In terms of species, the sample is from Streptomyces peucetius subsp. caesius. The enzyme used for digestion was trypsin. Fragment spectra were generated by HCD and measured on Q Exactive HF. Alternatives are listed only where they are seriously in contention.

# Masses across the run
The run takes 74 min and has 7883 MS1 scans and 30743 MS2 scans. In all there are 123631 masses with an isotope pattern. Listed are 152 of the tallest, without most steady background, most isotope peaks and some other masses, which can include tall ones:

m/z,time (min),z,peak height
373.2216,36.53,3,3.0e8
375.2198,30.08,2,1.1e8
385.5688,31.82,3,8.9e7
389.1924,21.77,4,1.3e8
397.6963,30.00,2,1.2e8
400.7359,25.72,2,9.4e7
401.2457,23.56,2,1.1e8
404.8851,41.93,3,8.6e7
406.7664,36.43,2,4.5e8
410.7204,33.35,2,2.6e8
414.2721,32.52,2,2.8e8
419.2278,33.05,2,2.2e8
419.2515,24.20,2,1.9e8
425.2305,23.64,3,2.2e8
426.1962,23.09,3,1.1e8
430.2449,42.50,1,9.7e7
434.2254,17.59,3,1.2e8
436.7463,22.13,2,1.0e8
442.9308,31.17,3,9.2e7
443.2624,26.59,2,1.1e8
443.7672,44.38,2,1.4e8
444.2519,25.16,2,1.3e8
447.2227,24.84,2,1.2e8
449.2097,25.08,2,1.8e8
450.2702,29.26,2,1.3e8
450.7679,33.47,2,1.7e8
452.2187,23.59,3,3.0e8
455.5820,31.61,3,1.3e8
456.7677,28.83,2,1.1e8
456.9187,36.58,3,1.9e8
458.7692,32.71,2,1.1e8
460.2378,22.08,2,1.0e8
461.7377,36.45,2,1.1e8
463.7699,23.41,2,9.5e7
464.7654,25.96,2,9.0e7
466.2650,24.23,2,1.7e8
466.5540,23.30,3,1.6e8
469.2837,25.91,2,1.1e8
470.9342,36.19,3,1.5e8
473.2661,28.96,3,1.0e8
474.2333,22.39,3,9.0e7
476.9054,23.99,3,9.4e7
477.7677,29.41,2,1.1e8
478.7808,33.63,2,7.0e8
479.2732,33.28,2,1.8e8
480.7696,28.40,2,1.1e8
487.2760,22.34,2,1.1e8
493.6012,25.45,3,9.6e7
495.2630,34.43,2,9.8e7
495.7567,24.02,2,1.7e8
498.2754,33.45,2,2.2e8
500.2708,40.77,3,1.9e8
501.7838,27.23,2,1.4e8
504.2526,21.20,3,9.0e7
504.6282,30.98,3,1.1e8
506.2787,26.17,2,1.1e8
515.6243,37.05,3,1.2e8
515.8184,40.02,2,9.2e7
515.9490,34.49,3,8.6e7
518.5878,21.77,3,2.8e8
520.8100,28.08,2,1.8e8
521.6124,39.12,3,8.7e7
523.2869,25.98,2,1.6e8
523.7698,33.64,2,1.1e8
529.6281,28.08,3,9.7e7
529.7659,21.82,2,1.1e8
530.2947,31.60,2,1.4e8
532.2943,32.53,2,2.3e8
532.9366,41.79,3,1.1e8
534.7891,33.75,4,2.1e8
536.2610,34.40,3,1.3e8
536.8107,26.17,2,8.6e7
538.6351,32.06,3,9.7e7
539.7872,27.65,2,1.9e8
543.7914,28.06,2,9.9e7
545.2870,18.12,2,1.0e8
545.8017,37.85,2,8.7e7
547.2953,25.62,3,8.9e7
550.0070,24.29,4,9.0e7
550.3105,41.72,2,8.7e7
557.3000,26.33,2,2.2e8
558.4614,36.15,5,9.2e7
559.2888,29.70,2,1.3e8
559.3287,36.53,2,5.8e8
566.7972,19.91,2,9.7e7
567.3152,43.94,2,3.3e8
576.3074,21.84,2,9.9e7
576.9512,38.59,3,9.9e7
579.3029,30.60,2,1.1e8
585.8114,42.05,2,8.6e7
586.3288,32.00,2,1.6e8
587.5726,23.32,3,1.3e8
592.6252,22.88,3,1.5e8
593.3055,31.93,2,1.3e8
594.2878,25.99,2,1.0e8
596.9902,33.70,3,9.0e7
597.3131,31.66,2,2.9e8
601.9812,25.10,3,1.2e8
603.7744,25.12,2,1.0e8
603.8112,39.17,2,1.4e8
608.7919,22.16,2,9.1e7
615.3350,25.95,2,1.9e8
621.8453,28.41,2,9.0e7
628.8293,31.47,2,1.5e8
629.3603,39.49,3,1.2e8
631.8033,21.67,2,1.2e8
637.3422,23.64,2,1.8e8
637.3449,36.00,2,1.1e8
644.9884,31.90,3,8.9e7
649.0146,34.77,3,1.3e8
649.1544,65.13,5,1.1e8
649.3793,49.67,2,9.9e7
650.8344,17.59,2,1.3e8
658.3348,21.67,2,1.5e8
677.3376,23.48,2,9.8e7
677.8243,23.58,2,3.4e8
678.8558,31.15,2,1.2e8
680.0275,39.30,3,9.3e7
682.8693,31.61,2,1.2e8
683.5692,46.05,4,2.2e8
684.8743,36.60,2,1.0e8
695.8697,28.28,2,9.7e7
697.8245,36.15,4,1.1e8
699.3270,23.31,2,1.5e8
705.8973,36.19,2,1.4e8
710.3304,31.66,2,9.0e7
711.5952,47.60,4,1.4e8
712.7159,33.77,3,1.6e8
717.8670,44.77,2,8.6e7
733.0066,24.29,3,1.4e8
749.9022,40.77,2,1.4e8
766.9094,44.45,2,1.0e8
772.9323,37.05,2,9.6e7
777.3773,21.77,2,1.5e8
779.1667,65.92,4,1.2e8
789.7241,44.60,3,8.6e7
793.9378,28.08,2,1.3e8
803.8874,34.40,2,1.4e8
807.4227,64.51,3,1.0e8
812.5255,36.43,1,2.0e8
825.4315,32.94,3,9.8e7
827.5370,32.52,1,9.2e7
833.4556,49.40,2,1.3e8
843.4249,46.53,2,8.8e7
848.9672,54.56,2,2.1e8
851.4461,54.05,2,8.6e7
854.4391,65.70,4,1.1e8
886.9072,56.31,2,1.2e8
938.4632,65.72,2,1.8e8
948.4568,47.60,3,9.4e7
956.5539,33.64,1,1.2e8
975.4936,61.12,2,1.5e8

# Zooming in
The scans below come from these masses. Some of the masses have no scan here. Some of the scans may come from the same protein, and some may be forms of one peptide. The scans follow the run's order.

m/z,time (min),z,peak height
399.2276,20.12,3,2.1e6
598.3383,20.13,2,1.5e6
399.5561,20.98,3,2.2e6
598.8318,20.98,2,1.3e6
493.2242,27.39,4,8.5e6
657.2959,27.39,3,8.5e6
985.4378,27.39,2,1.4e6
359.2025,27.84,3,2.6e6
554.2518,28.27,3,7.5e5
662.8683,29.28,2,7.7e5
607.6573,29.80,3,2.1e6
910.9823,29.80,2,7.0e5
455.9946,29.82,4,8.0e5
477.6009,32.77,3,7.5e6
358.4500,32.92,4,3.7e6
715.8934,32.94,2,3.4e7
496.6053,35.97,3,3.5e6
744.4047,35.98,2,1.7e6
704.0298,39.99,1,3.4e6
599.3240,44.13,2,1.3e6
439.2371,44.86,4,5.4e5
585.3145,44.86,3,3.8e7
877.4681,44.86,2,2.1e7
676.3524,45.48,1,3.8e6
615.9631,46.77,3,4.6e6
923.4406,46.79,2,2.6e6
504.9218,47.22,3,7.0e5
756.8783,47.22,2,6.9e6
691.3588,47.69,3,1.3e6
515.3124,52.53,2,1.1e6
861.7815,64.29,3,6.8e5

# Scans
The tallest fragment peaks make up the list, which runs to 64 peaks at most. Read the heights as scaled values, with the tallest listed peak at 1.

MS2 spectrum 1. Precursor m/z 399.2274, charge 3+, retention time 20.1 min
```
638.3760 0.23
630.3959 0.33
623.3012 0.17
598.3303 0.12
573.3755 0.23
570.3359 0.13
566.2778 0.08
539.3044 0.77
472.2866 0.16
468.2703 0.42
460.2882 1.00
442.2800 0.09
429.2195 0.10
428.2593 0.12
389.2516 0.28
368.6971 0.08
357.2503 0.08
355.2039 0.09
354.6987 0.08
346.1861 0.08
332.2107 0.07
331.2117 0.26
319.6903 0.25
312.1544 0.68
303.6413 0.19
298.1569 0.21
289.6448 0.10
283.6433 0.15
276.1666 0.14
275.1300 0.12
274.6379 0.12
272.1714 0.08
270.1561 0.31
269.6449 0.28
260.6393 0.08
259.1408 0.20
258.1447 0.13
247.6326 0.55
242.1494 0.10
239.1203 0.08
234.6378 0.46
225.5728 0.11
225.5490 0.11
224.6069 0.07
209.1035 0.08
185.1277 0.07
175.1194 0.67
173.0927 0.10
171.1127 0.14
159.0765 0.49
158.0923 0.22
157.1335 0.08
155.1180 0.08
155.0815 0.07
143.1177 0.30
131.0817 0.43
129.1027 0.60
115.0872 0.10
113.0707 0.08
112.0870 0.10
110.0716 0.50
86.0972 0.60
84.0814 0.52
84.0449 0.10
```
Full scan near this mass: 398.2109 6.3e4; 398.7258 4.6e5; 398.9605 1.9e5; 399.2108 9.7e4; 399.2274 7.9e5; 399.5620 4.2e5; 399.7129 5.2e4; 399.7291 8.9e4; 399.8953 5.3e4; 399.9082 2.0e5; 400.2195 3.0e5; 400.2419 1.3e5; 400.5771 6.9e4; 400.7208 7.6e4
Fragment ions: 175.1194 [y1 +R]; 276.1666 [y2 +T]; 389.2516 [y3 +I]; 460.2882 [y4 +A]; 573.3755 [y5 +L]; 630.3959 [y6 +G]; 159.0765 [b2 +TG]; 158.0923 [b3²⁺ +R]; 429.2195 [b4 +N]; 566.2778 [b5 +H]; 283.6433 [b5²⁺]; 623.3012 [b6 +G]; 312.1544 [b6²⁺]; 368.6971 [b7²⁺ +L]; 259.1408 [y2-NH3]; 442.2800 [y4-H2O]; 539.3044 [y10-NH3²⁺]; 274.6379 [b5-H2O²⁺]; 275.1300 [b5-NH3²⁺]; 303.6413 [b6-NH3²⁺]; 131.0817 [a2]; 143.1177 [internal GL-CO]; 157.1335 [internal LA-CO]; 171.1127 [internal GL]; 185.1277 [internal LA]; 242.1494 [internal GLA]; 86.0972 [imm L/I]; 110.0716 [imm H]; 112.0870 [imm R-NH3]
Possible identities:
- TGRNHGLAITR | 99%

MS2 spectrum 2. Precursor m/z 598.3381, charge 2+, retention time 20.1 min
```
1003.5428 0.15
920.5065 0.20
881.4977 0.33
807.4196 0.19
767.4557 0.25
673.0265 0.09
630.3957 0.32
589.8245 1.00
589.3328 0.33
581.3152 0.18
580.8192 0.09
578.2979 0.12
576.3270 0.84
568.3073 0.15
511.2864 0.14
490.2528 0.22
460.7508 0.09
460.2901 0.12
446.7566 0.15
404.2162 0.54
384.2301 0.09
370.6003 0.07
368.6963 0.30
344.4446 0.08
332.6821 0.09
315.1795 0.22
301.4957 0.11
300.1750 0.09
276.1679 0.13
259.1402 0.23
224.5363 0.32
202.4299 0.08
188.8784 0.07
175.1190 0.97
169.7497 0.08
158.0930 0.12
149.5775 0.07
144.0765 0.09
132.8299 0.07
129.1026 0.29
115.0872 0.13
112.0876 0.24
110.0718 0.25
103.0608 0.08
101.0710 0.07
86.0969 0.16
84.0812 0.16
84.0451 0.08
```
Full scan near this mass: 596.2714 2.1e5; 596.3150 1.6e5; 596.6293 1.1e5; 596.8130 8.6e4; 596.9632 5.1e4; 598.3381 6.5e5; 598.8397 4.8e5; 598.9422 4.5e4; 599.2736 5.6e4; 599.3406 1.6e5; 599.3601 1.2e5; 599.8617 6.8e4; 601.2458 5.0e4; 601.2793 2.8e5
The same neutral mass as scan 1, in a different charge state and at about the same time. Recurring here: that scan's b7²⁺, y1, y2, y4 and y6.
Fragment ions: 175.1190 [y1 +R]; 276.1679 [y2 +T]; 460.2901 [y4 +AI]; 630.3957 [y6 +GL]; 767.4557 [y7 +H]; 384.2301 [y7²⁺]; 881.4977 [y8 +N]; 315.1795 [b3 +TGR]; 368.6963 [b7²⁺]; 807.4196 [b8 +A]; 404.2162 [b8²⁺]; 920.5065 [b9 +I]; 460.7508 [b9²⁺]; 511.2864 [b10²⁺ +T]; 158.0930 [y1-NH3]; 259.1402 [y2-NH3]; 1003.5428 [b10-H2O]; 589.3328 [precursor-H2O²⁺]; 589.8245 [precursor-NH3²⁺]; 86.0969 [imm L/I]; 110.0718 [imm H]; 112.0876 [imm R-NH3]
Possible identities:
- TGRNHGLAITR | 99%

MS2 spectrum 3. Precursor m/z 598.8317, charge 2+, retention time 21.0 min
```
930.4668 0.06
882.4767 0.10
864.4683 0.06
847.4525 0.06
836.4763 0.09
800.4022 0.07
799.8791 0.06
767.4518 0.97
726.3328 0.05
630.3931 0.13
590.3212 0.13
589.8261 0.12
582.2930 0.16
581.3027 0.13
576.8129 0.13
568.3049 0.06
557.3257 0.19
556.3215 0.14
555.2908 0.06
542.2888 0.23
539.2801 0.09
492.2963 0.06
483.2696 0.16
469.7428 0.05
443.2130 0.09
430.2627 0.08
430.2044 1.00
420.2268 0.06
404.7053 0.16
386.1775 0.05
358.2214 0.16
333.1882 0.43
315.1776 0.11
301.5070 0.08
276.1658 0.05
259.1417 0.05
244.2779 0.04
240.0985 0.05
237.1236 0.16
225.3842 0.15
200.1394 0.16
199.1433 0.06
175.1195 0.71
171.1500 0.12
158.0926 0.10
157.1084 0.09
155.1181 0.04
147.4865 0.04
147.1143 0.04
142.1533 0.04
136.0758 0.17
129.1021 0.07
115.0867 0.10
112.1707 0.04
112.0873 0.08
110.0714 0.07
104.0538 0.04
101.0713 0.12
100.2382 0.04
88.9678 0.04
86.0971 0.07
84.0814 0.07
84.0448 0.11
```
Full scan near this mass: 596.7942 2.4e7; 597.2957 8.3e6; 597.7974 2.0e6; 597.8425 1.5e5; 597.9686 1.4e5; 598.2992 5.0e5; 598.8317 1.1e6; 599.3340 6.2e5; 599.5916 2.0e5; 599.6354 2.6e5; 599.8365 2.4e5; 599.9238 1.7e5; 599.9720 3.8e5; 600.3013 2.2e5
Against scan 2, this peptide measures about 0.99 Da heavier. The peaks in common include scan 2's b3, y1, y2, y6 and y7. Moved by the same mass, divided by the ion's charge: that scan's b8²⁺ to 404.7053, y8 to 882.4767.
Fragment ions: 175.1195 [y1 +R]; 276.1658 [y2 +T]; 630.3931 [y6]; 767.4518 [y7 +H]; 882.4767 [y8 +N(+0.98)]; 315.1776 [b3 +TGR]; 430.2044 [b4 +N(+0.98)]; 404.7053 [b8²⁺]; 157.1084 [y1-H2O]; 158.0926 [y1-NH3]; 259.1417 [y2-NH3]; 864.4683 [y8-H2O]; 589.8261 [precursor-H2O²⁺]; 590.3212 [precursor-NH3²⁺]; 86.0971 [imm L/I]; 110.0714 [imm H]; 112.0873 [imm R-NH3]
Possible identities:
- TGRN(+0.98)HGLAITR | 99%

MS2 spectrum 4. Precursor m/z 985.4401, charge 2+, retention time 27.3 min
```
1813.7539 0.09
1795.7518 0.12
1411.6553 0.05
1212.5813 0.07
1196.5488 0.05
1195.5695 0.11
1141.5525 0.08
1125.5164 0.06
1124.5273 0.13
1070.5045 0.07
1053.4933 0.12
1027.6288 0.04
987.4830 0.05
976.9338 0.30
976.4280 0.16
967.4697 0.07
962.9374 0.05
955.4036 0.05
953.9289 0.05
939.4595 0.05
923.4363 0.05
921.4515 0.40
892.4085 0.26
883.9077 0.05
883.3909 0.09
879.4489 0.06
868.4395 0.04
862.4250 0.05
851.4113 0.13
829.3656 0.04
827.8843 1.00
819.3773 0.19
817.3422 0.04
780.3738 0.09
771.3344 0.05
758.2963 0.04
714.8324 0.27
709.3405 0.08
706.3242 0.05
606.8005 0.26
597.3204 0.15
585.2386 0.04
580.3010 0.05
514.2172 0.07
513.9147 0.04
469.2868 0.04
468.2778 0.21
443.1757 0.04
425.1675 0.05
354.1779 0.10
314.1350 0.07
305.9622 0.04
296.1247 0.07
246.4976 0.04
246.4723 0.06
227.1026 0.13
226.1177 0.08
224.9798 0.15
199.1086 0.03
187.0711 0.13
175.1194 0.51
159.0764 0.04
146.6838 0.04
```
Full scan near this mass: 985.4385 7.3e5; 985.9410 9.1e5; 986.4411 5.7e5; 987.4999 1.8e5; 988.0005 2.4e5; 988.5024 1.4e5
Fragment ions: 175.1194 [y1 +R]; 468.2778 [y3 +HR]; 597.3204 [y4 +E]; 868.4395 [y7 +AAE]; 939.4595 [y8 +A]; 1070.5045 [y9 +M]; 1141.5525 [y10 +A]; 1212.5813 [y11 +A]; 606.8005 [y11²⁺]; 714.8324 [y13²⁺ +SE]; 827.8843 [y15²⁺ +PE]; 892.4085 [y16²⁺ +E]; 187.0711 [b2 +GE]; 758.2963 [b7]; 1795.7518 [b17]; 580.3010 [y4-NH3]; 709.3405 [y5-NH3]; 780.3738 [y6-NH3]; 851.4113 [y7-NH3]; 921.4515 [y8-H2O]; 1053.4933 [y9-NH3]; 1124.5273 [y10-NH3]; 1195.5695 [y11-NH3]; 1411.6553 [y13-NH3]; 706.3242 [y13-NH3²⁺]; 819.3773 [y15-NH3²⁺]; 883.3909 [y16-H2O²⁺]; 883.9077 [y16-NH3²⁺]; 159.0764 [a2]; 976.4280 [precursor-H2O²⁺]; 976.9338 [precursor-NH3²⁺]; 199.1086 [internal EP-CO]; 227.1026 [internal EP]; 296.1247 [internal PES-H2O]; 314.1350 [internal PES]; 443.1757 [internal EPES]; 514.2172 [internal PESEA]
Possible identities:
- GEEPESEAAMAAAEEHRR | 99%

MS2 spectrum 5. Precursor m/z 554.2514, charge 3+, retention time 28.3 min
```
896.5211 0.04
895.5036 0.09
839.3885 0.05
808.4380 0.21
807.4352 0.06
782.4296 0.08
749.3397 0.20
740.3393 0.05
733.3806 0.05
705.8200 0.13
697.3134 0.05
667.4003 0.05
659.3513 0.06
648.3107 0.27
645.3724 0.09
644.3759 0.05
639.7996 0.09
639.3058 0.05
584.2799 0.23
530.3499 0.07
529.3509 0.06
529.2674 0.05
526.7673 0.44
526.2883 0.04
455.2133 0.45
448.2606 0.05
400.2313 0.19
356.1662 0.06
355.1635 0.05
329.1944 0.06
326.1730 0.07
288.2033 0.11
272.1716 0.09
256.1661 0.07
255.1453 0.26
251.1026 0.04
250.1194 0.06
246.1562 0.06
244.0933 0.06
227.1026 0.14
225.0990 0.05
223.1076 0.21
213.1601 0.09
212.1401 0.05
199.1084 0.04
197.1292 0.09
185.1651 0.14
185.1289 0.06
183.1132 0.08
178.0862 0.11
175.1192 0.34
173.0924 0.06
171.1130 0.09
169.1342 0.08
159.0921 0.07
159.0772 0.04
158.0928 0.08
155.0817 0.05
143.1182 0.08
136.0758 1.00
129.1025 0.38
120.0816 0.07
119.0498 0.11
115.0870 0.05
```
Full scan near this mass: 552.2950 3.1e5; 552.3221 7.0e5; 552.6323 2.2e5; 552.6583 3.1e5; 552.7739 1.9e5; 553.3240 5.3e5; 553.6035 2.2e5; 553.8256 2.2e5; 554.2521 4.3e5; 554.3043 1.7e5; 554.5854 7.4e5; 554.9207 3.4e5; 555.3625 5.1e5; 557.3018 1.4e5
Fragment ions: nothing assigned
Possible identities: no peptide assigned

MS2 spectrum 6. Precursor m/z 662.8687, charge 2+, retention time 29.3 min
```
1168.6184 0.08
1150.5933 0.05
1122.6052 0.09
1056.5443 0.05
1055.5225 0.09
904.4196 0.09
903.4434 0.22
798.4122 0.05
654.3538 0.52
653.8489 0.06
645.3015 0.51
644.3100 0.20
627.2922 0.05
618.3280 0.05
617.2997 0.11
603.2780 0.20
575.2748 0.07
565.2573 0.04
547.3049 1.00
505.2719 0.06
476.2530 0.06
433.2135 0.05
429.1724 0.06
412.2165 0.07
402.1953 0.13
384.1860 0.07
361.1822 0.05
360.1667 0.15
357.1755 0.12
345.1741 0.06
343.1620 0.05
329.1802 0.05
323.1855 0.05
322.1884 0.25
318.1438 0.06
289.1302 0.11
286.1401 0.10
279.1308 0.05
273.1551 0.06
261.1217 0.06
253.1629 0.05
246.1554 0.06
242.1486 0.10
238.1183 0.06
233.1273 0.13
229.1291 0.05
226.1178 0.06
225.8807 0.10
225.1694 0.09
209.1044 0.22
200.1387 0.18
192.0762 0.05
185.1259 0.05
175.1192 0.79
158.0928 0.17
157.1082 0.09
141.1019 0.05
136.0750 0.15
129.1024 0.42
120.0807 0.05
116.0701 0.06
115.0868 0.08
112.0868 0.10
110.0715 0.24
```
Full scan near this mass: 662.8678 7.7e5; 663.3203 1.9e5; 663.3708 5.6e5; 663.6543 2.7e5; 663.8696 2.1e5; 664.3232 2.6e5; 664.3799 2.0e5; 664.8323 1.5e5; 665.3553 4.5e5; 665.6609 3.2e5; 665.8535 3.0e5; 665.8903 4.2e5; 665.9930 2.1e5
Fragment ions: 175.1192 [y1 +R]; 246.1554 [y2 +A]; 798.4122 [y9]; 1055.5225 [y11 +WA]; 1168.6184 [y12 +L]; 476.2530 [b9²⁺]; 1150.5933 [b12 +GAA]; 157.1082 [y1-H2O]; 158.0928 [y1-NH3]; 229.1291 [y2-NH3]; 253.1629 [b2-NH3]; 1122.6052 [a12]; 653.8489 [precursor-H2O²⁺]; 654.3538 [precursor-NH3²⁺]; 226.1178 [internal AGP]; 112.0868 [imm R-NH3]
Possible identities:
- RLWAAGPQAGAAR | 80%

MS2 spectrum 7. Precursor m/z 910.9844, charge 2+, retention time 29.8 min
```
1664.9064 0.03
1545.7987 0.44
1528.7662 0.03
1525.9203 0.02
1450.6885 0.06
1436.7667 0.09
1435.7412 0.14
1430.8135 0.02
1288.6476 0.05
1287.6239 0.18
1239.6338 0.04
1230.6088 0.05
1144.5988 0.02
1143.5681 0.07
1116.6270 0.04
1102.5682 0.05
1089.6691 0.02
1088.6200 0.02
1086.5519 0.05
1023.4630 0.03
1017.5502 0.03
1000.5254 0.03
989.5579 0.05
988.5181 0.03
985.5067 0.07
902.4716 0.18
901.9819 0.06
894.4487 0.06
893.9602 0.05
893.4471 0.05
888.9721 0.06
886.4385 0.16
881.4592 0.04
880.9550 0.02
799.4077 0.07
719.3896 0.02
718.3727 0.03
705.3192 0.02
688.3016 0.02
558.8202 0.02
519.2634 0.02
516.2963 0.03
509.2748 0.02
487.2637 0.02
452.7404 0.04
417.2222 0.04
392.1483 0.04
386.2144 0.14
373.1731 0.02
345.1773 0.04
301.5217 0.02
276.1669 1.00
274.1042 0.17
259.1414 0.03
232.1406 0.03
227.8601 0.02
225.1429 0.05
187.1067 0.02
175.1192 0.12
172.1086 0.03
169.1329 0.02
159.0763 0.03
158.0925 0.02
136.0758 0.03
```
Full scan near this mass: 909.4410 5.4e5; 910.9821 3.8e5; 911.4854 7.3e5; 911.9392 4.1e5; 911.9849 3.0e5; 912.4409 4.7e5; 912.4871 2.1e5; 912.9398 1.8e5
Fragment ions: 175.1192 [y1 +R]; 276.1669 [y2 +T]; 705.3192 [y5 +WQD]; 988.5181 [y8 +AIV]; 1102.5682 [y9 +N]; 1239.6338 [y10 +H]; 1435.7412 [y12 +PV]; 718.3727 [y12²⁺]; 386.2144 [b4]; 719.3896 [b7 +PVH]; 417.2222 [b8²⁺ +N]; 452.7404 [b9²⁺ +A]; 1017.5502 [b10 +I]; 509.2748 [b10²⁺]; 1116.6270 [b11 +V]; 558.8202 [b11²⁺]; 1545.7987 [b14 +WQD]; 158.0925 [y1-NH3]; 259.1414 [y2-NH3]; 688.3016 [y5-NH3]; 1000.5254 [b10-NH3]; 1528.7662 [b14-NH3]; 989.5579 [a10]; 901.9819 [precursor-H2O²⁺]; 902.4716 [precursor-NH3²⁺]; 159.0763 [internal TG]; 519.2634 [internal PVHNA]
Possible identities:
- ATGRPVHNAIVWQDTR | 99%

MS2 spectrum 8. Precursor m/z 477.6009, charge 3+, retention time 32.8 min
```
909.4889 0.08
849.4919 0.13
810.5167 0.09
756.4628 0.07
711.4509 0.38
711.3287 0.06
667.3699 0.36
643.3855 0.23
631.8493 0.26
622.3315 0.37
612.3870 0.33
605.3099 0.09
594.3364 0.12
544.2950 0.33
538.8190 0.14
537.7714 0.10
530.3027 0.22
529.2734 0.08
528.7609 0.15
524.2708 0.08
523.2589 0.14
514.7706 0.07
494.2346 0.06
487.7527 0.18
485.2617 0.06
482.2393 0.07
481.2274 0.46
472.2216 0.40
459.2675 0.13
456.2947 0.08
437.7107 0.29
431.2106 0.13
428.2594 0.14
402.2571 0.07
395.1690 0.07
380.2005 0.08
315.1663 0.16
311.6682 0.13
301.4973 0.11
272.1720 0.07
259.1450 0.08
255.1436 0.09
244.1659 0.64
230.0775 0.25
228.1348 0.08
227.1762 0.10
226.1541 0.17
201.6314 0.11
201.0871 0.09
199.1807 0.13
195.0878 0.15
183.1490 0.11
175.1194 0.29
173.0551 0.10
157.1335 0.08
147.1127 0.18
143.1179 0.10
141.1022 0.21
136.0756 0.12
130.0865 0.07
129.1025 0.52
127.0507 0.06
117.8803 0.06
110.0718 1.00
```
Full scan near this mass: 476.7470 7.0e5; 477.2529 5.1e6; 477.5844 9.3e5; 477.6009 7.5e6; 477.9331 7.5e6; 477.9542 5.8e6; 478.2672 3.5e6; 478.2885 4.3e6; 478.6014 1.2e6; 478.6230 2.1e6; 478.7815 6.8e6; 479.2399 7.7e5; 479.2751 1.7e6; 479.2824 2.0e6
Fragment ions: 147.1127 [y1 +K]; 244.1659 [y2 +P]; 195.0878 [b2 +HG]; 523.2589 [b5 +TLN]; 622.3315 [b6 +V]; 311.6682 [b6²⁺]; 380.2005 [b7²⁺ +H]; 437.7107 [b8²⁺ +D]; 481.2274 [b9²⁺ +S]; 537.7714 [b10²⁺ +L]; 129.1025 [y1-H2O]; 130.0865 [y1-NH3]; 226.1541 [y2-H2O]; 605.3099 [b6-NH3]; 472.2216 [b9-H2O²⁺]; 528.7609 [b10-H2O²⁺]; 594.3364 [a6]; 110.0718 [imm H]
Possible identities:
- HGTLNVHDSLLPK | 90%

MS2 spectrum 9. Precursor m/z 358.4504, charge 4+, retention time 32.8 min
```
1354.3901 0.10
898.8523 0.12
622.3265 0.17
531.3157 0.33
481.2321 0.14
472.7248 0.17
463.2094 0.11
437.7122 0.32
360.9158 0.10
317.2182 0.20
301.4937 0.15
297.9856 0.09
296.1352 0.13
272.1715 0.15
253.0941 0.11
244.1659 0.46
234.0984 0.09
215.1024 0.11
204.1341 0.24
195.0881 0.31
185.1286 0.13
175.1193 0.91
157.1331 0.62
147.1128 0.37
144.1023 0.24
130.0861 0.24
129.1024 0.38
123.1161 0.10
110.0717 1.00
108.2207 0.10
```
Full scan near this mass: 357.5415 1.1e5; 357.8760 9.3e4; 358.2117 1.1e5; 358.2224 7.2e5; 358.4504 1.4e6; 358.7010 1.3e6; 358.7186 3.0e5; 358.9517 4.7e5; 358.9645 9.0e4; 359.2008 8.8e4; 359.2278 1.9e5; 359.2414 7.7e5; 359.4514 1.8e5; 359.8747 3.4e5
Same neutral mass as scan 8, in a different charge state and at about the same time. Shared peaks include scan 8's b2, b6, b8²⁺, b9²⁺, y1 and y2.
Fragment ions: 147.1128 [y1 +K]; 244.1659 [y2 +P]; 195.0881 [b2 +HG]; 296.1352 [b3 +T]; 622.3265 [b6 +LNV]; 437.7122 [b8²⁺ +HD]; 481.2321 [b9²⁺ +S]; 129.1024 [y1-H2O]; 130.0861 [y1-NH3]; 253.0941 [internal HD]; 110.0717 [imm H]
Possible identities:
- HGTLNVHDSLLPK | 99%

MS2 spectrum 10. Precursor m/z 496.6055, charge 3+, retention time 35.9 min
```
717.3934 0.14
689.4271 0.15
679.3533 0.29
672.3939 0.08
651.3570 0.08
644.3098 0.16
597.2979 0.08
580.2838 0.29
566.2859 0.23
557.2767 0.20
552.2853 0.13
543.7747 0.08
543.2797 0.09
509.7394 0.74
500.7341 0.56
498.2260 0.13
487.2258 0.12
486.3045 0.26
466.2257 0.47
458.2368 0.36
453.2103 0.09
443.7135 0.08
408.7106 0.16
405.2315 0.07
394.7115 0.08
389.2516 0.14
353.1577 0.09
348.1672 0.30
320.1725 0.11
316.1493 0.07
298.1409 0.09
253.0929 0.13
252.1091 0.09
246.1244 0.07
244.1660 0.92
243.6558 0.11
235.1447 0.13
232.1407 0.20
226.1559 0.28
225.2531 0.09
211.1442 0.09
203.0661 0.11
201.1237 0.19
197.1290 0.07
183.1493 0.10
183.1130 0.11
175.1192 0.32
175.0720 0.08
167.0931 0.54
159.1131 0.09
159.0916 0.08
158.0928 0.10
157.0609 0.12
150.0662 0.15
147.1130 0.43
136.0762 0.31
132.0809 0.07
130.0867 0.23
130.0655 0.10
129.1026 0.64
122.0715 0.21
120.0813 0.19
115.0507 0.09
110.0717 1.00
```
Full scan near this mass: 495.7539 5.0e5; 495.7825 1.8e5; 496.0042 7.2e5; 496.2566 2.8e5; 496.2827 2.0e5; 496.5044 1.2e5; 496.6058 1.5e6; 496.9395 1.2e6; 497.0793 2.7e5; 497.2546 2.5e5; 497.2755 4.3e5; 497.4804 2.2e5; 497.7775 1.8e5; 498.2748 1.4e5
Fragment ions: 147.1130 [y1 +K]; 244.1660 [y2 +P]; 672.3939 [y6]; 405.2315 [y7²⁺ +H]; 252.1091 [b2 +(+57.02)-HG]; 353.1577 [b3 +T]; 580.2838 [b5 +LN]; 679.3533 [b6 +V]; 408.7106 [b7²⁺ +H]; 466.2257 [b8²⁺ +D]; 509.7394 [b9²⁺ +S]; 566.2859 [b10²⁺ +L]; 129.1026 [y1-H2O]; 130.0867 [y1-NH3]; 226.1559 [y2-H2O]; 500.7341 [b9-H2O²⁺]; 557.2767 [b10-H2O²⁺]; 167.0931 [a1]; 651.3570 [a6]; 175.0720 [internal DS-CO]; 183.1130 [internal SL-H2O]; 183.1493 [internal LP-CO]; 201.1237 [internal SL]; 203.0661 [internal DS]; 211.1442 [internal LP]; 253.0929 [internal HD]; 298.1409 [internal DSL-H2O]; 316.1493 [internal DSL]; 453.2103 [internal HDSL]; 110.0717 [imm H]
Possible identities:
- (+57.02)-HGTLNVHDSLLPK | 45%
- H(+57.02)GTLNVHDSLLPK | 30%
The fragments leave the site open.

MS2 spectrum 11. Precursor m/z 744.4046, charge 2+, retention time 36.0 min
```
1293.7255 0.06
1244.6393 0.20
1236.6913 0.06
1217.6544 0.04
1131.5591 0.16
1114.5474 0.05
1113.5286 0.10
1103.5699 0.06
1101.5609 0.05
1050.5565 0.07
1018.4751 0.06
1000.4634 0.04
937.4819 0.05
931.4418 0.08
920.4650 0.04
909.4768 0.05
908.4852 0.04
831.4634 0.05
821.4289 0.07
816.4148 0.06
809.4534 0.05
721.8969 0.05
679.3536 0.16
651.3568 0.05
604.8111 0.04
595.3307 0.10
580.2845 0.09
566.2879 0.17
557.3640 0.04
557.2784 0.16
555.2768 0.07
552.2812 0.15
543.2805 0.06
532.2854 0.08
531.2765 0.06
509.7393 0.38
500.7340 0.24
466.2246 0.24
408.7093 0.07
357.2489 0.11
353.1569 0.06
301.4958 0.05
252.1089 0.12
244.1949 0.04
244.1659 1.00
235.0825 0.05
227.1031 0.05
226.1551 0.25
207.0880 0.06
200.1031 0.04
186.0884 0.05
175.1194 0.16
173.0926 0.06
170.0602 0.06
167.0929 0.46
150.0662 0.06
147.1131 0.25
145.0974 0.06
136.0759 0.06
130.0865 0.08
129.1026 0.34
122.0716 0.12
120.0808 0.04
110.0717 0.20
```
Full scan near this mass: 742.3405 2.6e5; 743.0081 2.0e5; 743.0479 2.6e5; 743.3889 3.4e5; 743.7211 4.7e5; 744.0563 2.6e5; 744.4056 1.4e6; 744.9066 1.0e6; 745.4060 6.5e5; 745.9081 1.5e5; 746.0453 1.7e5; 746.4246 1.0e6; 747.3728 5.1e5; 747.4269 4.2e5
Against scan 8, the neutral mass is about 57.01 Da heavier. Recurring here: scan 8's y1 and y2. Moved by the same mass, divided by the ion's charge: scan 8's b2 to 252.1089, b5 to 580.2845, b6 to 679.3536, b7²⁺ to 408.7093, b8²⁺ to 466.2246.
Fragment ions: 147.1131 [y1 +K]; 244.1659 [y2 +P]; 357.2489 [y3 +L]; 557.3640 [y5 +SL]; 809.4534 [y7 +HD]; 1236.6913 [y11]; 1293.7255 [y12 +G]; 252.1089 [b2 +H(+57.02)G]; 353.1569 [b3 +T]; 580.2845 [b5 +LN]; 679.3536 [b6 +V]; 816.4148 [b7 +H]; 408.7093 [b7²⁺]; 931.4418 [b8 +D]; 466.2246 [b8²⁺]; 1018.4751 [b9 +S]; 509.7393 [b9²⁺]; 1131.5591 [b10 +L]; 566.2879 [b10²⁺]; 1244.6393 [b11 +L]; 129.1026 [y1-H2O]; 130.0865 [y1-NH3]; 226.1551 [y2-H2O]; 1000.4634 [b9-H2O]; 500.7340 [b9-H2O²⁺]; 1113.5286 [b10-H2O]; 1114.5474 [b10-NH3]; 557.2784 [b10-H2O²⁺]; 167.0929 [a1]; 651.3568 [a6]; 110.0717 [imm H]
Possible identities:
- H(+57.02)GTLNVHDSLLPK | 75%
- (+57.02)-HGTLNVHDSLLPK | 15%
The fragments leave the site open.

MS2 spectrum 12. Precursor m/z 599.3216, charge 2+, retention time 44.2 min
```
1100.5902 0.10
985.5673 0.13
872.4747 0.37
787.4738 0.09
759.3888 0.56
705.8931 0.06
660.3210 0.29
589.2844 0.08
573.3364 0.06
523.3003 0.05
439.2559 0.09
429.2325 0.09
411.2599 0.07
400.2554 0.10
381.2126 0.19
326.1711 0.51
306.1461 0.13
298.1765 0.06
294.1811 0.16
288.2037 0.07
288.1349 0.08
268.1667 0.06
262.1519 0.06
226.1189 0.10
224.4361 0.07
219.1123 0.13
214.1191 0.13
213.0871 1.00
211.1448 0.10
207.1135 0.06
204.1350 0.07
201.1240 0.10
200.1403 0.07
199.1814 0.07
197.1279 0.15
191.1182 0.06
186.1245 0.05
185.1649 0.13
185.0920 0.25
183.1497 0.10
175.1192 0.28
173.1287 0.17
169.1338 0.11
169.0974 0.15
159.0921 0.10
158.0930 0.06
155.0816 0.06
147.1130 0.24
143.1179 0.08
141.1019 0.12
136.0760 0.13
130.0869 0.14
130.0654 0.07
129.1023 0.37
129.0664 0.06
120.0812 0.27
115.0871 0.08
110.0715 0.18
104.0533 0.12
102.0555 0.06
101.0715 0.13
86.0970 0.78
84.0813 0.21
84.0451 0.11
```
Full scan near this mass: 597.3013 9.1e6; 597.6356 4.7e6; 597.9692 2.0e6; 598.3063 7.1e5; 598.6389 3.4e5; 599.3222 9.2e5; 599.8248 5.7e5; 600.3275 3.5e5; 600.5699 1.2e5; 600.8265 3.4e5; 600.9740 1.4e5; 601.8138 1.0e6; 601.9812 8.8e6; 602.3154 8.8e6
Fragment ions: 175.1192 [y1 +R]; 589.2844 [y4 +NNW]; 660.3210 [y5 +A]; 759.3888 [y6 +V]; 872.4747 [y7 +I]; 985.5673 [y8 +I]; 1100.5902 [y9 +D]; 213.0871 [b2 +PD]; 326.1711 [b3 +I]; 439.2559 [b4 +I]; 158.0930 [y1-NH3]; 185.0920 [a2]; 298.1765 [a3]; 411.2599 [a4]; 86.0970 [imm L/I]; 159.0921 [imm W]
Possible identities:
- PDIIVANNWR | 99%

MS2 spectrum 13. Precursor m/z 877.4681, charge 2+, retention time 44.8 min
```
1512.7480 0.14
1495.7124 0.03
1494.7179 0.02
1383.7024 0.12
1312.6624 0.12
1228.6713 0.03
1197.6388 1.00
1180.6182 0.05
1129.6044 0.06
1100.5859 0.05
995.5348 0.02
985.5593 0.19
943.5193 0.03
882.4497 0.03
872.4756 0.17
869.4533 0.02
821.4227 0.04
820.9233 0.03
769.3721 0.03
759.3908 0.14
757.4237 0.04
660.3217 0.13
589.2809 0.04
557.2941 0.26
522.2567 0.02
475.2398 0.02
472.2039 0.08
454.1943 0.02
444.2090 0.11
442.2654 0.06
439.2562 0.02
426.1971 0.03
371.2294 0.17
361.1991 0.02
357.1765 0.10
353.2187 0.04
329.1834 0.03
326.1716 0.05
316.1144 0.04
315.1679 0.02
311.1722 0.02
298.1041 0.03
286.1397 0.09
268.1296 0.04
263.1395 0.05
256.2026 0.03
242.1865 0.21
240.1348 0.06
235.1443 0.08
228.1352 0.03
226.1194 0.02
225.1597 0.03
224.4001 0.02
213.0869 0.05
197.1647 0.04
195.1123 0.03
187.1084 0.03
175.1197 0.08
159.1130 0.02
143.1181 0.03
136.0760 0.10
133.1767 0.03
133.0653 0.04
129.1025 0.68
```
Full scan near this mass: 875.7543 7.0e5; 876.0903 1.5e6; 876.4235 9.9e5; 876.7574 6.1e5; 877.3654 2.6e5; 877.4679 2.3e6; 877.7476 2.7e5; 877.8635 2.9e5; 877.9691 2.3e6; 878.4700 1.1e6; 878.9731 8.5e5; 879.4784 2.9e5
Compared with scan 12, this peptide measures about 556.29 Da heavier. Shared peaks include that scan's y1, y4, y5, y6, y7, y8 and y9. Moved by the same mass: scan 12's b2 to 769.3721 (b7 here), b3 to 882.4497 (b8 here), b4 to 995.5348 (b9 here).
Fragment ions: 175.1197 [y1 +R]; 361.1991 [y2 +W]; 475.2398 [y3 +N]; 589.2809 [y4 +N]; 660.3217 [y5 +A]; 759.3908 [y6 +V]; 872.4756 [y7 +I]; 985.5593 [y8 +I]; 1100.5859 [y9 +D]; 1197.6388 [y10 +P]; 1312.6624 [y11 +D]; 1383.7024 [y12 +A]; 1512.7480 [y13 +E]; 820.9233 [y14²⁺ +K]; 242.1865 [b2 +LK]; 371.2294 [b3 +E]; 442.2654 [b4 +A]; 557.2941 [b5 +D]; 769.3721 [b7 +PD]; 882.4497 [b8 +I]; 995.5348 [b9 +I]; 1180.6182 [y10-NH3]; 1495.7124 [y13-NH3]; 225.1597 [b2-NH3]; 353.2187 [b3-H2O]; 213.0869 [internal DP]; 298.1041 [internal EAD-H2O]; 311.1722 [internal KEA-H2O]; 316.1144 [internal EAD]; 326.1716 [internal PDI]; 329.1834 [internal KEA]; 439.2562 [internal PDII]; 444.2090 [internal KEAD]; 821.4227 [y14²⁺ iso1]
Possible identities:
- LKEADPDIIVANNWR | 99%

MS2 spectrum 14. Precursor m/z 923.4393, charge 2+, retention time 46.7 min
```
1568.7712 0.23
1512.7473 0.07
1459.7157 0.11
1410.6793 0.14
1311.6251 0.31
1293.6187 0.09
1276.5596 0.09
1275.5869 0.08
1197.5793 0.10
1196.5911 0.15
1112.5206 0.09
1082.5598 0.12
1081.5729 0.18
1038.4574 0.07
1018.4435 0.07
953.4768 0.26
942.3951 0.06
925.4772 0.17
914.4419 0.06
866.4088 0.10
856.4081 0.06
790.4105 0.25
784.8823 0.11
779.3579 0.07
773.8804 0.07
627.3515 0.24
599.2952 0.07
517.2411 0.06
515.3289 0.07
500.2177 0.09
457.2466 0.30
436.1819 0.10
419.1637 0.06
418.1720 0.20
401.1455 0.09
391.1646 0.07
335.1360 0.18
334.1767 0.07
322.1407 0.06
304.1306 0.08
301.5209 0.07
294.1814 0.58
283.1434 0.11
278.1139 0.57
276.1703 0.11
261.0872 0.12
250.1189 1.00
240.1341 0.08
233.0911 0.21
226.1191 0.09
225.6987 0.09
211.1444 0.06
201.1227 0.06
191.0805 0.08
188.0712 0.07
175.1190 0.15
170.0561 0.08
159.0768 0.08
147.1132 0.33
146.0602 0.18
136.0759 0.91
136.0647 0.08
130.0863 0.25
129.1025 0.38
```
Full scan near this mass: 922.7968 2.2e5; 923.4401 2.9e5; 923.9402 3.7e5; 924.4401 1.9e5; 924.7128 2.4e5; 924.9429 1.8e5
Fragment ions: 147.1132 [y1 +K]; 294.1814 [y2 +F]; 457.2466 [y3 +Y]; 627.3515 [y5 +GL]; 790.4105 [y6 +Y]; 953.4768 [y7 +Y]; 1081.5729 [y8 +K]; 1196.5911 [y9 +D]; 1311.6251 [y10 +D]; 1410.6793 [y11 +V]; 1568.7712 [y13 +GT]; 784.8823 [y13²⁺]; 866.4088 [y14²⁺ +Y]; 278.1139 [b2 +NY]; 335.1360 [b3 +G]; 436.1819 [b4 +T]; 1276.5596 [b11]; 129.1025 [y1-H2O]; 130.0863 [y1-NH3]; 276.1703 [y2-H2O]; 1293.6187 [y10-H2O]; 261.0872 [b2-NH3]; 418.1720 [b4-H2O]; 419.1637 [b4-NH3]; 517.2411 [b5-H2O]; 1038.4574 [b9-H2O]; 250.1189 [a2]; 914.4419 [precursor-H2O²⁺]; 159.0768 [internal GT]; 201.1227 [internal TV]; 304.1306 [internal YGT-H2O]; 322.1407 [internal YGT]; 334.1767 [internal YGL]; 136.0759 [imm Y]
Possible identities:
- NYGTVDDKYYGLYFK | 99%

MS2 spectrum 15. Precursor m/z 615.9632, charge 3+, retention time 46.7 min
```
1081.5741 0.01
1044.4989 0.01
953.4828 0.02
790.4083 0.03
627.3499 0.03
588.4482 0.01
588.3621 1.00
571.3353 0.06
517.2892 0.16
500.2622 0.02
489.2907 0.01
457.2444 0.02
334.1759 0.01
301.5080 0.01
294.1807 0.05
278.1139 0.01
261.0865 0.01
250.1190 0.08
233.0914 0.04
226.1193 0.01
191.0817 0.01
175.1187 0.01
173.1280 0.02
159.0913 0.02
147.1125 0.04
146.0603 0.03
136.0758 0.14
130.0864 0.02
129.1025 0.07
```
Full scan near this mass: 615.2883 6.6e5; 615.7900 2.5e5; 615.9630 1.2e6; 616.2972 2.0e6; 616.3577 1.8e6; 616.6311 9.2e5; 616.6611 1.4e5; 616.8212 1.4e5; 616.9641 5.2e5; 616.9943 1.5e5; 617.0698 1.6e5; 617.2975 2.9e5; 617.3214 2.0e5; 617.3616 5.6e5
Same neutral mass as scan 14, in a different charge state and at about the same time. Recurring here: scan 14's b2, y1, y2, y3, y5, y6, y7 and y8.
Fragment ions: 147.1125 [y1 +K]; 294.1807 [y2 +F]; 457.2444 [y3 +Y]; 627.3499 [y5 +GL]; 790.4083 [y6 +Y]; 953.4828 [y7 +Y]; 1081.5741 [y8 +K]; 278.1139 [b2 +NY]; 129.1025 [y1-H2O]; 130.0864 [y1-NH3]; 261.0865 [b2-NH3]; 250.1190 [a2]; 334.1759 [internal YGL]; 136.0758 [imm Y]
Possible identities:
- NYGTVDDKYYGLYFK | 99%

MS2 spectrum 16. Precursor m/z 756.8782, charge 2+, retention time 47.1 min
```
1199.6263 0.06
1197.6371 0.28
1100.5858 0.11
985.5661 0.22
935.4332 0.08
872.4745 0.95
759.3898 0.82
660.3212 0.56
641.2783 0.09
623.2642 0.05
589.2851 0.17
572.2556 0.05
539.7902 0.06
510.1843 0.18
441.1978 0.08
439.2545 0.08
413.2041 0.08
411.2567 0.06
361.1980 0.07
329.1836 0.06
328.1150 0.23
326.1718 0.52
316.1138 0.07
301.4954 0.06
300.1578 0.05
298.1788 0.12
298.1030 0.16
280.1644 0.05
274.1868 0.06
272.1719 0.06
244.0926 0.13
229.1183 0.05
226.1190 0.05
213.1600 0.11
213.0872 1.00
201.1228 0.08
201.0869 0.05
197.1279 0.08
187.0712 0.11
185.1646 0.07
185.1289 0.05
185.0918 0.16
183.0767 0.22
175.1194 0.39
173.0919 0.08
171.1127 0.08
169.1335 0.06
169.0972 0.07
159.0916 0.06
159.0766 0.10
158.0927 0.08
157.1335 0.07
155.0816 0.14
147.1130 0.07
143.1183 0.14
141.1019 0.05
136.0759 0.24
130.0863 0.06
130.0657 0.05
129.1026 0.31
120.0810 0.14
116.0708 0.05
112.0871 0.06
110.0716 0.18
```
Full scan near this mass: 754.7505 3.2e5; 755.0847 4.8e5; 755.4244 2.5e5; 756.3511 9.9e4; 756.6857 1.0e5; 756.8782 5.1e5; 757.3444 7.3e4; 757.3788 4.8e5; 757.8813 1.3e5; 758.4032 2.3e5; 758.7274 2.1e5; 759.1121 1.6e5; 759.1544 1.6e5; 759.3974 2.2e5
Compared with scan 13, the neutral mass is about 241.18 Da lighter. Recurring here: that scan's y2, y4, y5, y6, y7, y8, y9 and y10. Shifted by that mass: scan 13's b4 to 201.0869 (b2 here), b5 to 316.1138 (b3 here), b8 to 641.2783 (b6 here).
Fragment ions: 175.1194 [y1 +R]; 361.1980 [y2 +W]; 589.2851 [y4 +NN]; 660.3212 [y5 +A]; 759.3898 [y6 +V]; 872.4745 [y7 +I]; 985.5661 [y8 +I]; 1100.5858 [y9 +D]; 1197.6371 [y10 +P]; 201.0869 [b2 +EA]; 316.1138 [b3 +D]; 641.2783 [b6 +PDI]; 158.0927 [y1-NH3]; 572.2556 [y4-NH3]; 183.0767 [b2-H2O]; 298.1030 [b3-H2O]; 510.1843 [b5-H2O]; 623.2642 [b6-H2O]; 173.0919 [a2]; 143.1183 [internal VA-CO]; 159.0766 [internal AD-CO]; 171.1127 [internal VA]; 185.0918 [internal DP-CO]; 185.1646 [internal IV-CO]; 187.0712 [internal AD]; 201.1228 [internal DI-CO]; 213.0872 [internal DP]; 213.1600 [internal IV]; 229.1183 [internal DI]; 326.1718 [internal PDI]; 328.1150 [internal DPD]; 439.2545 [internal PDII]; 441.1978 [internal DPDI]; 112.0871 [imm R-NH3]; 159.0916 [imm W]
Possible identities:
- EADPDIIVANNWR | 99%

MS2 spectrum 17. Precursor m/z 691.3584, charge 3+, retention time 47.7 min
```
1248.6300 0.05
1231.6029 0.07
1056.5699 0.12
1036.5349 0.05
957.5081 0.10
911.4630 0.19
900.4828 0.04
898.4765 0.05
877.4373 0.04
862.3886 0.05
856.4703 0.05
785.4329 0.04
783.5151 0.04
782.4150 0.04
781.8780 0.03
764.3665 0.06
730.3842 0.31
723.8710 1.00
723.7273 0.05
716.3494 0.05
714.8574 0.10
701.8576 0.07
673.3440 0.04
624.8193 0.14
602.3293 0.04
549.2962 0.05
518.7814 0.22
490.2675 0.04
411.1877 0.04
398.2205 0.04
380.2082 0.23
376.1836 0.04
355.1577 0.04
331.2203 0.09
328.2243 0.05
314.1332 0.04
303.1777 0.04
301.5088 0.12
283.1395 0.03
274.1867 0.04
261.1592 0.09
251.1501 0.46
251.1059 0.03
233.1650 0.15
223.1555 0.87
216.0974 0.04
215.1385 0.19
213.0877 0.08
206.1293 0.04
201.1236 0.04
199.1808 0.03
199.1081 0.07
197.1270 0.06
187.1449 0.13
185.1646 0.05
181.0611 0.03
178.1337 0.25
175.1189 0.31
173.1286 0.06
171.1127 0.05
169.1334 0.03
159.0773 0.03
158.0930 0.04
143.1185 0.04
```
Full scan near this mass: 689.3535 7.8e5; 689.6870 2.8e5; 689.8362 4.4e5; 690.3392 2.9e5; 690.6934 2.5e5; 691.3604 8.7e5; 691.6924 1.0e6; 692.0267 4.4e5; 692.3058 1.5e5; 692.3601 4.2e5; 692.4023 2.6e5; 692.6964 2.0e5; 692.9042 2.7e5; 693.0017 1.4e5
Fragment ions: 175.1189 [y1 +R]; 331.2203 [y2 +R]; 518.7814 [y9²⁺]; 1248.6300 [y11 +PD]; 624.8193 [y11²⁺]; 723.8710 [y13²⁺ +PT]; 911.4630 [y16²⁺ +FID]; 251.1501 [b2 +HI]; 398.2205 [b3 +F]; 158.0930 [y1-NH3]; 764.3665 [y6-NH3]; 1231.6029 [y11-NH3]; 714.8574 [y13-H2O²⁺]; 380.2082 [b3-H2O]; 223.1555 [a2]; 1036.5349 [precursor²⁺]; 171.1127 [internal PT-CO]; 173.1286 [internal LS-CO]; 199.1081 [internal PT]; 201.1236 [internal LS]; 213.0877 [internal DP]; 233.1650 [internal IF-CO]; 261.1592 [internal IF]; 314.1332 [internal DPT]; 376.1836 [internal FID]; 411.1877 [internal DPTP]
Possible identities:
- HIFIDPTPDAALSYAERR | 90%

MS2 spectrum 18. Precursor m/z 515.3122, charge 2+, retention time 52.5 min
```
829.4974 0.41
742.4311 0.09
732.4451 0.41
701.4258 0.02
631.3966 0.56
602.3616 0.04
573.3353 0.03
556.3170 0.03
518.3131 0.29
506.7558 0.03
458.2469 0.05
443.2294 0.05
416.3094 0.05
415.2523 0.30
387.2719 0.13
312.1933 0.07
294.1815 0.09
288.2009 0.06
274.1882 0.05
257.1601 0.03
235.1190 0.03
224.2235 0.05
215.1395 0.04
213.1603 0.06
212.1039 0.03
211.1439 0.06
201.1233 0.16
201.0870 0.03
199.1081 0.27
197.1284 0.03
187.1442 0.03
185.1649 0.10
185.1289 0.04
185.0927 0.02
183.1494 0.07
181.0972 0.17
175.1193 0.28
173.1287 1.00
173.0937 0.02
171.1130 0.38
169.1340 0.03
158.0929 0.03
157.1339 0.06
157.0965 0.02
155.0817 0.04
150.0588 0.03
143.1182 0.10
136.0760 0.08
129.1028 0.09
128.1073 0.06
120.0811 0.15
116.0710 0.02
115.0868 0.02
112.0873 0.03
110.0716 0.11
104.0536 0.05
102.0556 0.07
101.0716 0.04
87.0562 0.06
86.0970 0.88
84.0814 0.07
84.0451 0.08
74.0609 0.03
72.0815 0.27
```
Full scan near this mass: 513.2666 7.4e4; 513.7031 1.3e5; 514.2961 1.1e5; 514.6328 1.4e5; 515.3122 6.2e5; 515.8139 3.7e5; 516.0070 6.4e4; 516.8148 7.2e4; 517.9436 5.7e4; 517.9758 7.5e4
Fragment ions: 175.1193 [y1 +R]; 274.1882 [y2 +V]; 387.2719 [y3 +I]; 518.3131 [y4 +M]; 631.3966 [y5 +L]; 732.4451 [y6 +T]; 829.4974 [y7 +P]; 415.2523 [y7²⁺]; 201.1233 [b2 +SI]; 158.0929 [y1-NH3]; 257.1601 [y2-NH3]; 173.1287 [a2]; 171.1130 [internal PT-CO]; 181.0972 [internal PT-H2O]; 183.1494 [internal IP-CO]; 185.1649 [internal IV-CO]; 187.1442 [internal TL-CO]; 197.1284 [internal TL-H2O]; 199.1081 [internal PT]; 211.1439 [internal IP]; 213.1603 [internal IV]; 215.1395 [internal TL]; 294.1815 [internal IPT-H2O]; 312.1933 [internal IPT]; 443.2294 [internal PTLM]; 556.3170 [internal PTLMI]; 72.0815 [imm V]; 74.0609 [imm T]; 86.0970 [imm L/I]; 104.0536 [imm M]; 112.0873 [imm R-NH3]
Possible identities:
- SIPTLMIVR | 99%

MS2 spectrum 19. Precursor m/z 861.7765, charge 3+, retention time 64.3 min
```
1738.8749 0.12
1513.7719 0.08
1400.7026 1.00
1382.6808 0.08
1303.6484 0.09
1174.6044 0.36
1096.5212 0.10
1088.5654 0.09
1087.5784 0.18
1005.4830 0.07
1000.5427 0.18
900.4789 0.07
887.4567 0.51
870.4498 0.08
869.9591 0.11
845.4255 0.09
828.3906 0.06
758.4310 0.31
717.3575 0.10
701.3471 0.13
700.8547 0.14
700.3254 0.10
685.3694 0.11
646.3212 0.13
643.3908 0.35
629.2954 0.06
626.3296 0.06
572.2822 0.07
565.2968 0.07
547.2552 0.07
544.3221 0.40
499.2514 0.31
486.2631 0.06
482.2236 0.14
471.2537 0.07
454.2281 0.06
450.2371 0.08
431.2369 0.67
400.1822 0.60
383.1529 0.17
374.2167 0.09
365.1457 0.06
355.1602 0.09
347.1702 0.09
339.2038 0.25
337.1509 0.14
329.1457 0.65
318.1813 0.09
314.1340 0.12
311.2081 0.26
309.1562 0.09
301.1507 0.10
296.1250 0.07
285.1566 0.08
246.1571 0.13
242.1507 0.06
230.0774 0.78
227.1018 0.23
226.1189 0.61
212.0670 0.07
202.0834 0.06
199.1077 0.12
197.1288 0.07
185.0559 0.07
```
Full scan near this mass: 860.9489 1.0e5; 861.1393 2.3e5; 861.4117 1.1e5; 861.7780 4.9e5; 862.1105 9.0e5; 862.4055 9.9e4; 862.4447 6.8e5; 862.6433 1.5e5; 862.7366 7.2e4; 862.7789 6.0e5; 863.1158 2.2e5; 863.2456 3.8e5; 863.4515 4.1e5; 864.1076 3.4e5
Fragment ions: 246.1571 [y2 +AR]; 374.2167 [y3 +Q]; 431.2369 [y4 +G]; 544.3221 [y5 +I]; 643.3908 [y6 +V]; 887.4567 [y8 +ED]; 1000.5427 [y9 +L]; 1087.5784 [y10 +S]; 1174.6044 [y11 +S]; 1303.6484 [y12 +E]; 1400.7026 [y13 +P]; 700.8547 [y13²⁺]; 1513.7719 [y14 +L]; 1738.8749 [y17 +PGA]; 869.9591 [y17²⁺]; 230.0774 [b2 +DN]; 329.1457 [b3 +V]; 400.1822 [b4 +A]; 499.2514 [b5 +V]; 646.3212 [b6 +F]; 717.3575 [b7 +A]; 845.4255 [b8 +Q]; 1382.6808 [y13-H2O]; 212.0670 [b2-H2O]; 383.1529 [b4-NH3]; 482.2236 [b5-NH3]; 629.2954 [b6-NH3]; 700.3254 [b7-NH3]; 828.3906 [b8-NH3]; 202.0834 [a2]; 301.1507 [a3]; 471.2537 [a5]; 199.1077 [internal PE-CO]; 226.1189 [internal QP]; 227.1018 [internal PE]; 242.1507 [internal GAL]; 285.1566 [internal NVA]; 296.1250 [internal PES-H2O]; 314.1340 [internal PES]; 318.1813 [internal AVF]; 339.2038 [internal PGAL]; 347.1702 [internal FAQ]; 565.2968 [internal PGALPE]
Possible identities:
- DNVAVFAQPGALPESSLEDVIGQAR | 98%

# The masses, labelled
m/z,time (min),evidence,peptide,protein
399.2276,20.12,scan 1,TGRNHGLAITR,Methionyl-tRNA formyltransferase (A0ABY6IEU9)
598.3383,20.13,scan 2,TGRNHGLAITR,Methionyl-tRNA formyltransferase (A0ABY6IEU9)
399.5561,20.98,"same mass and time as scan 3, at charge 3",TGRN(+0.98)HGLAITR,Methionyl-tRNA formyltransferase (A0ABY6IEU9)
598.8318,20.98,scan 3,TGRN(+0.98)HGLAITR,Methionyl-tRNA formyltransferase (A0ABY6IEU9)
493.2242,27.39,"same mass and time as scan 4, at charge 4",GEEPESEAAMAAAEEHRR,-
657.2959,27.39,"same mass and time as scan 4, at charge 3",GEEPESEAAMAAAEEHRR,-
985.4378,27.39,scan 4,GEEPESEAAMAAAEEHRR,-
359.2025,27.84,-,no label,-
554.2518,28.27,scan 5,no label,-
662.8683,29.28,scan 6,RLWAAGPQAGAAR (uncertain),-
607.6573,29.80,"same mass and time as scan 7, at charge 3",ATGRPVHNAIVWQDTR,-
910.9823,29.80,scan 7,ATGRPVHNAIVWQDTR,-
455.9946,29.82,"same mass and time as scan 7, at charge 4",ATGRPVHNAIVWQDTR,-
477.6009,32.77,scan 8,HGTLNVHDSLLPK,Methionyl-tRNA formyltransferase (A0ABY6IEU9)
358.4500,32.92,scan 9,HGTLNVHDSLLPK,Methionyl-tRNA formyltransferase (A0ABY6IEU9)
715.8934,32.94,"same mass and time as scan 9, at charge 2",HGTLNVHDSLLPK,Methionyl-tRNA formyltransferase (A0ABY6IEU9)
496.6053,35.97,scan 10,(+57.02)-HGTLNVHDSLLPK (only a guess),"Methionyl-tRNA formyltransferase (A0ABY6IEU9), if the peptide is right"
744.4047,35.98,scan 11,H(+57.02)GTLNVHDSLLPK (site uncertain),Methionyl-tRNA formyltransferase (A0ABY6IEU9)
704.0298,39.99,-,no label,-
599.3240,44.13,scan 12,PDIIVANNWR,Methionyl-tRNA formyltransferase (A0ABY6IEU9)
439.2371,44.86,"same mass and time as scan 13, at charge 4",LKEADPDIIVANNWR,Methionyl-tRNA formyltransferase (A0ABY6IEU9)
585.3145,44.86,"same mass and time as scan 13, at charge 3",LKEADPDIIVANNWR,Methionyl-tRNA formyltransferase (A0ABY6IEU9)
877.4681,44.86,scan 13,LKEADPDIIVANNWR,Methionyl-tRNA formyltransferase (A0ABY6IEU9)
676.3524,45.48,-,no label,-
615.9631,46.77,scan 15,NYGTVDDKYYGLYFK,-
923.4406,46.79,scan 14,NYGTVDDKYYGLYFK,-
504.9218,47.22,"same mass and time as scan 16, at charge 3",EADPDIIVANNWR,Methionyl-tRNA formyltransferase (A0ABY6IEU9)
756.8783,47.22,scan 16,EADPDIIVANNWR,Methionyl-tRNA formyltransferase (A0ABY6IEU9)
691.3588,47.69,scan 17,HIFIDPTPDAALSYAERR,-
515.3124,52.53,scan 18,SIPTLMIVR,trxA
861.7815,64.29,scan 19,DNVAVFAQPGALPESSLEDVIGQAR,trxA

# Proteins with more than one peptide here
- Scans 1, 2, 3, 8, 9, 11, 12, 13 and 16: 5 peptides of Methionyl-tRNA formyltransferase (OGH68_30800, A0ABY6IEU9). These scans cover residues 73-87, 100-112 and 279-289 of its 315 residues. Scan 10 may belong here too.
- Scans 18 and 19: 2 peptides of Thioredoxin (trxA, A0ABY6IG24). These scans cover residues 71-104 of its 132 residues.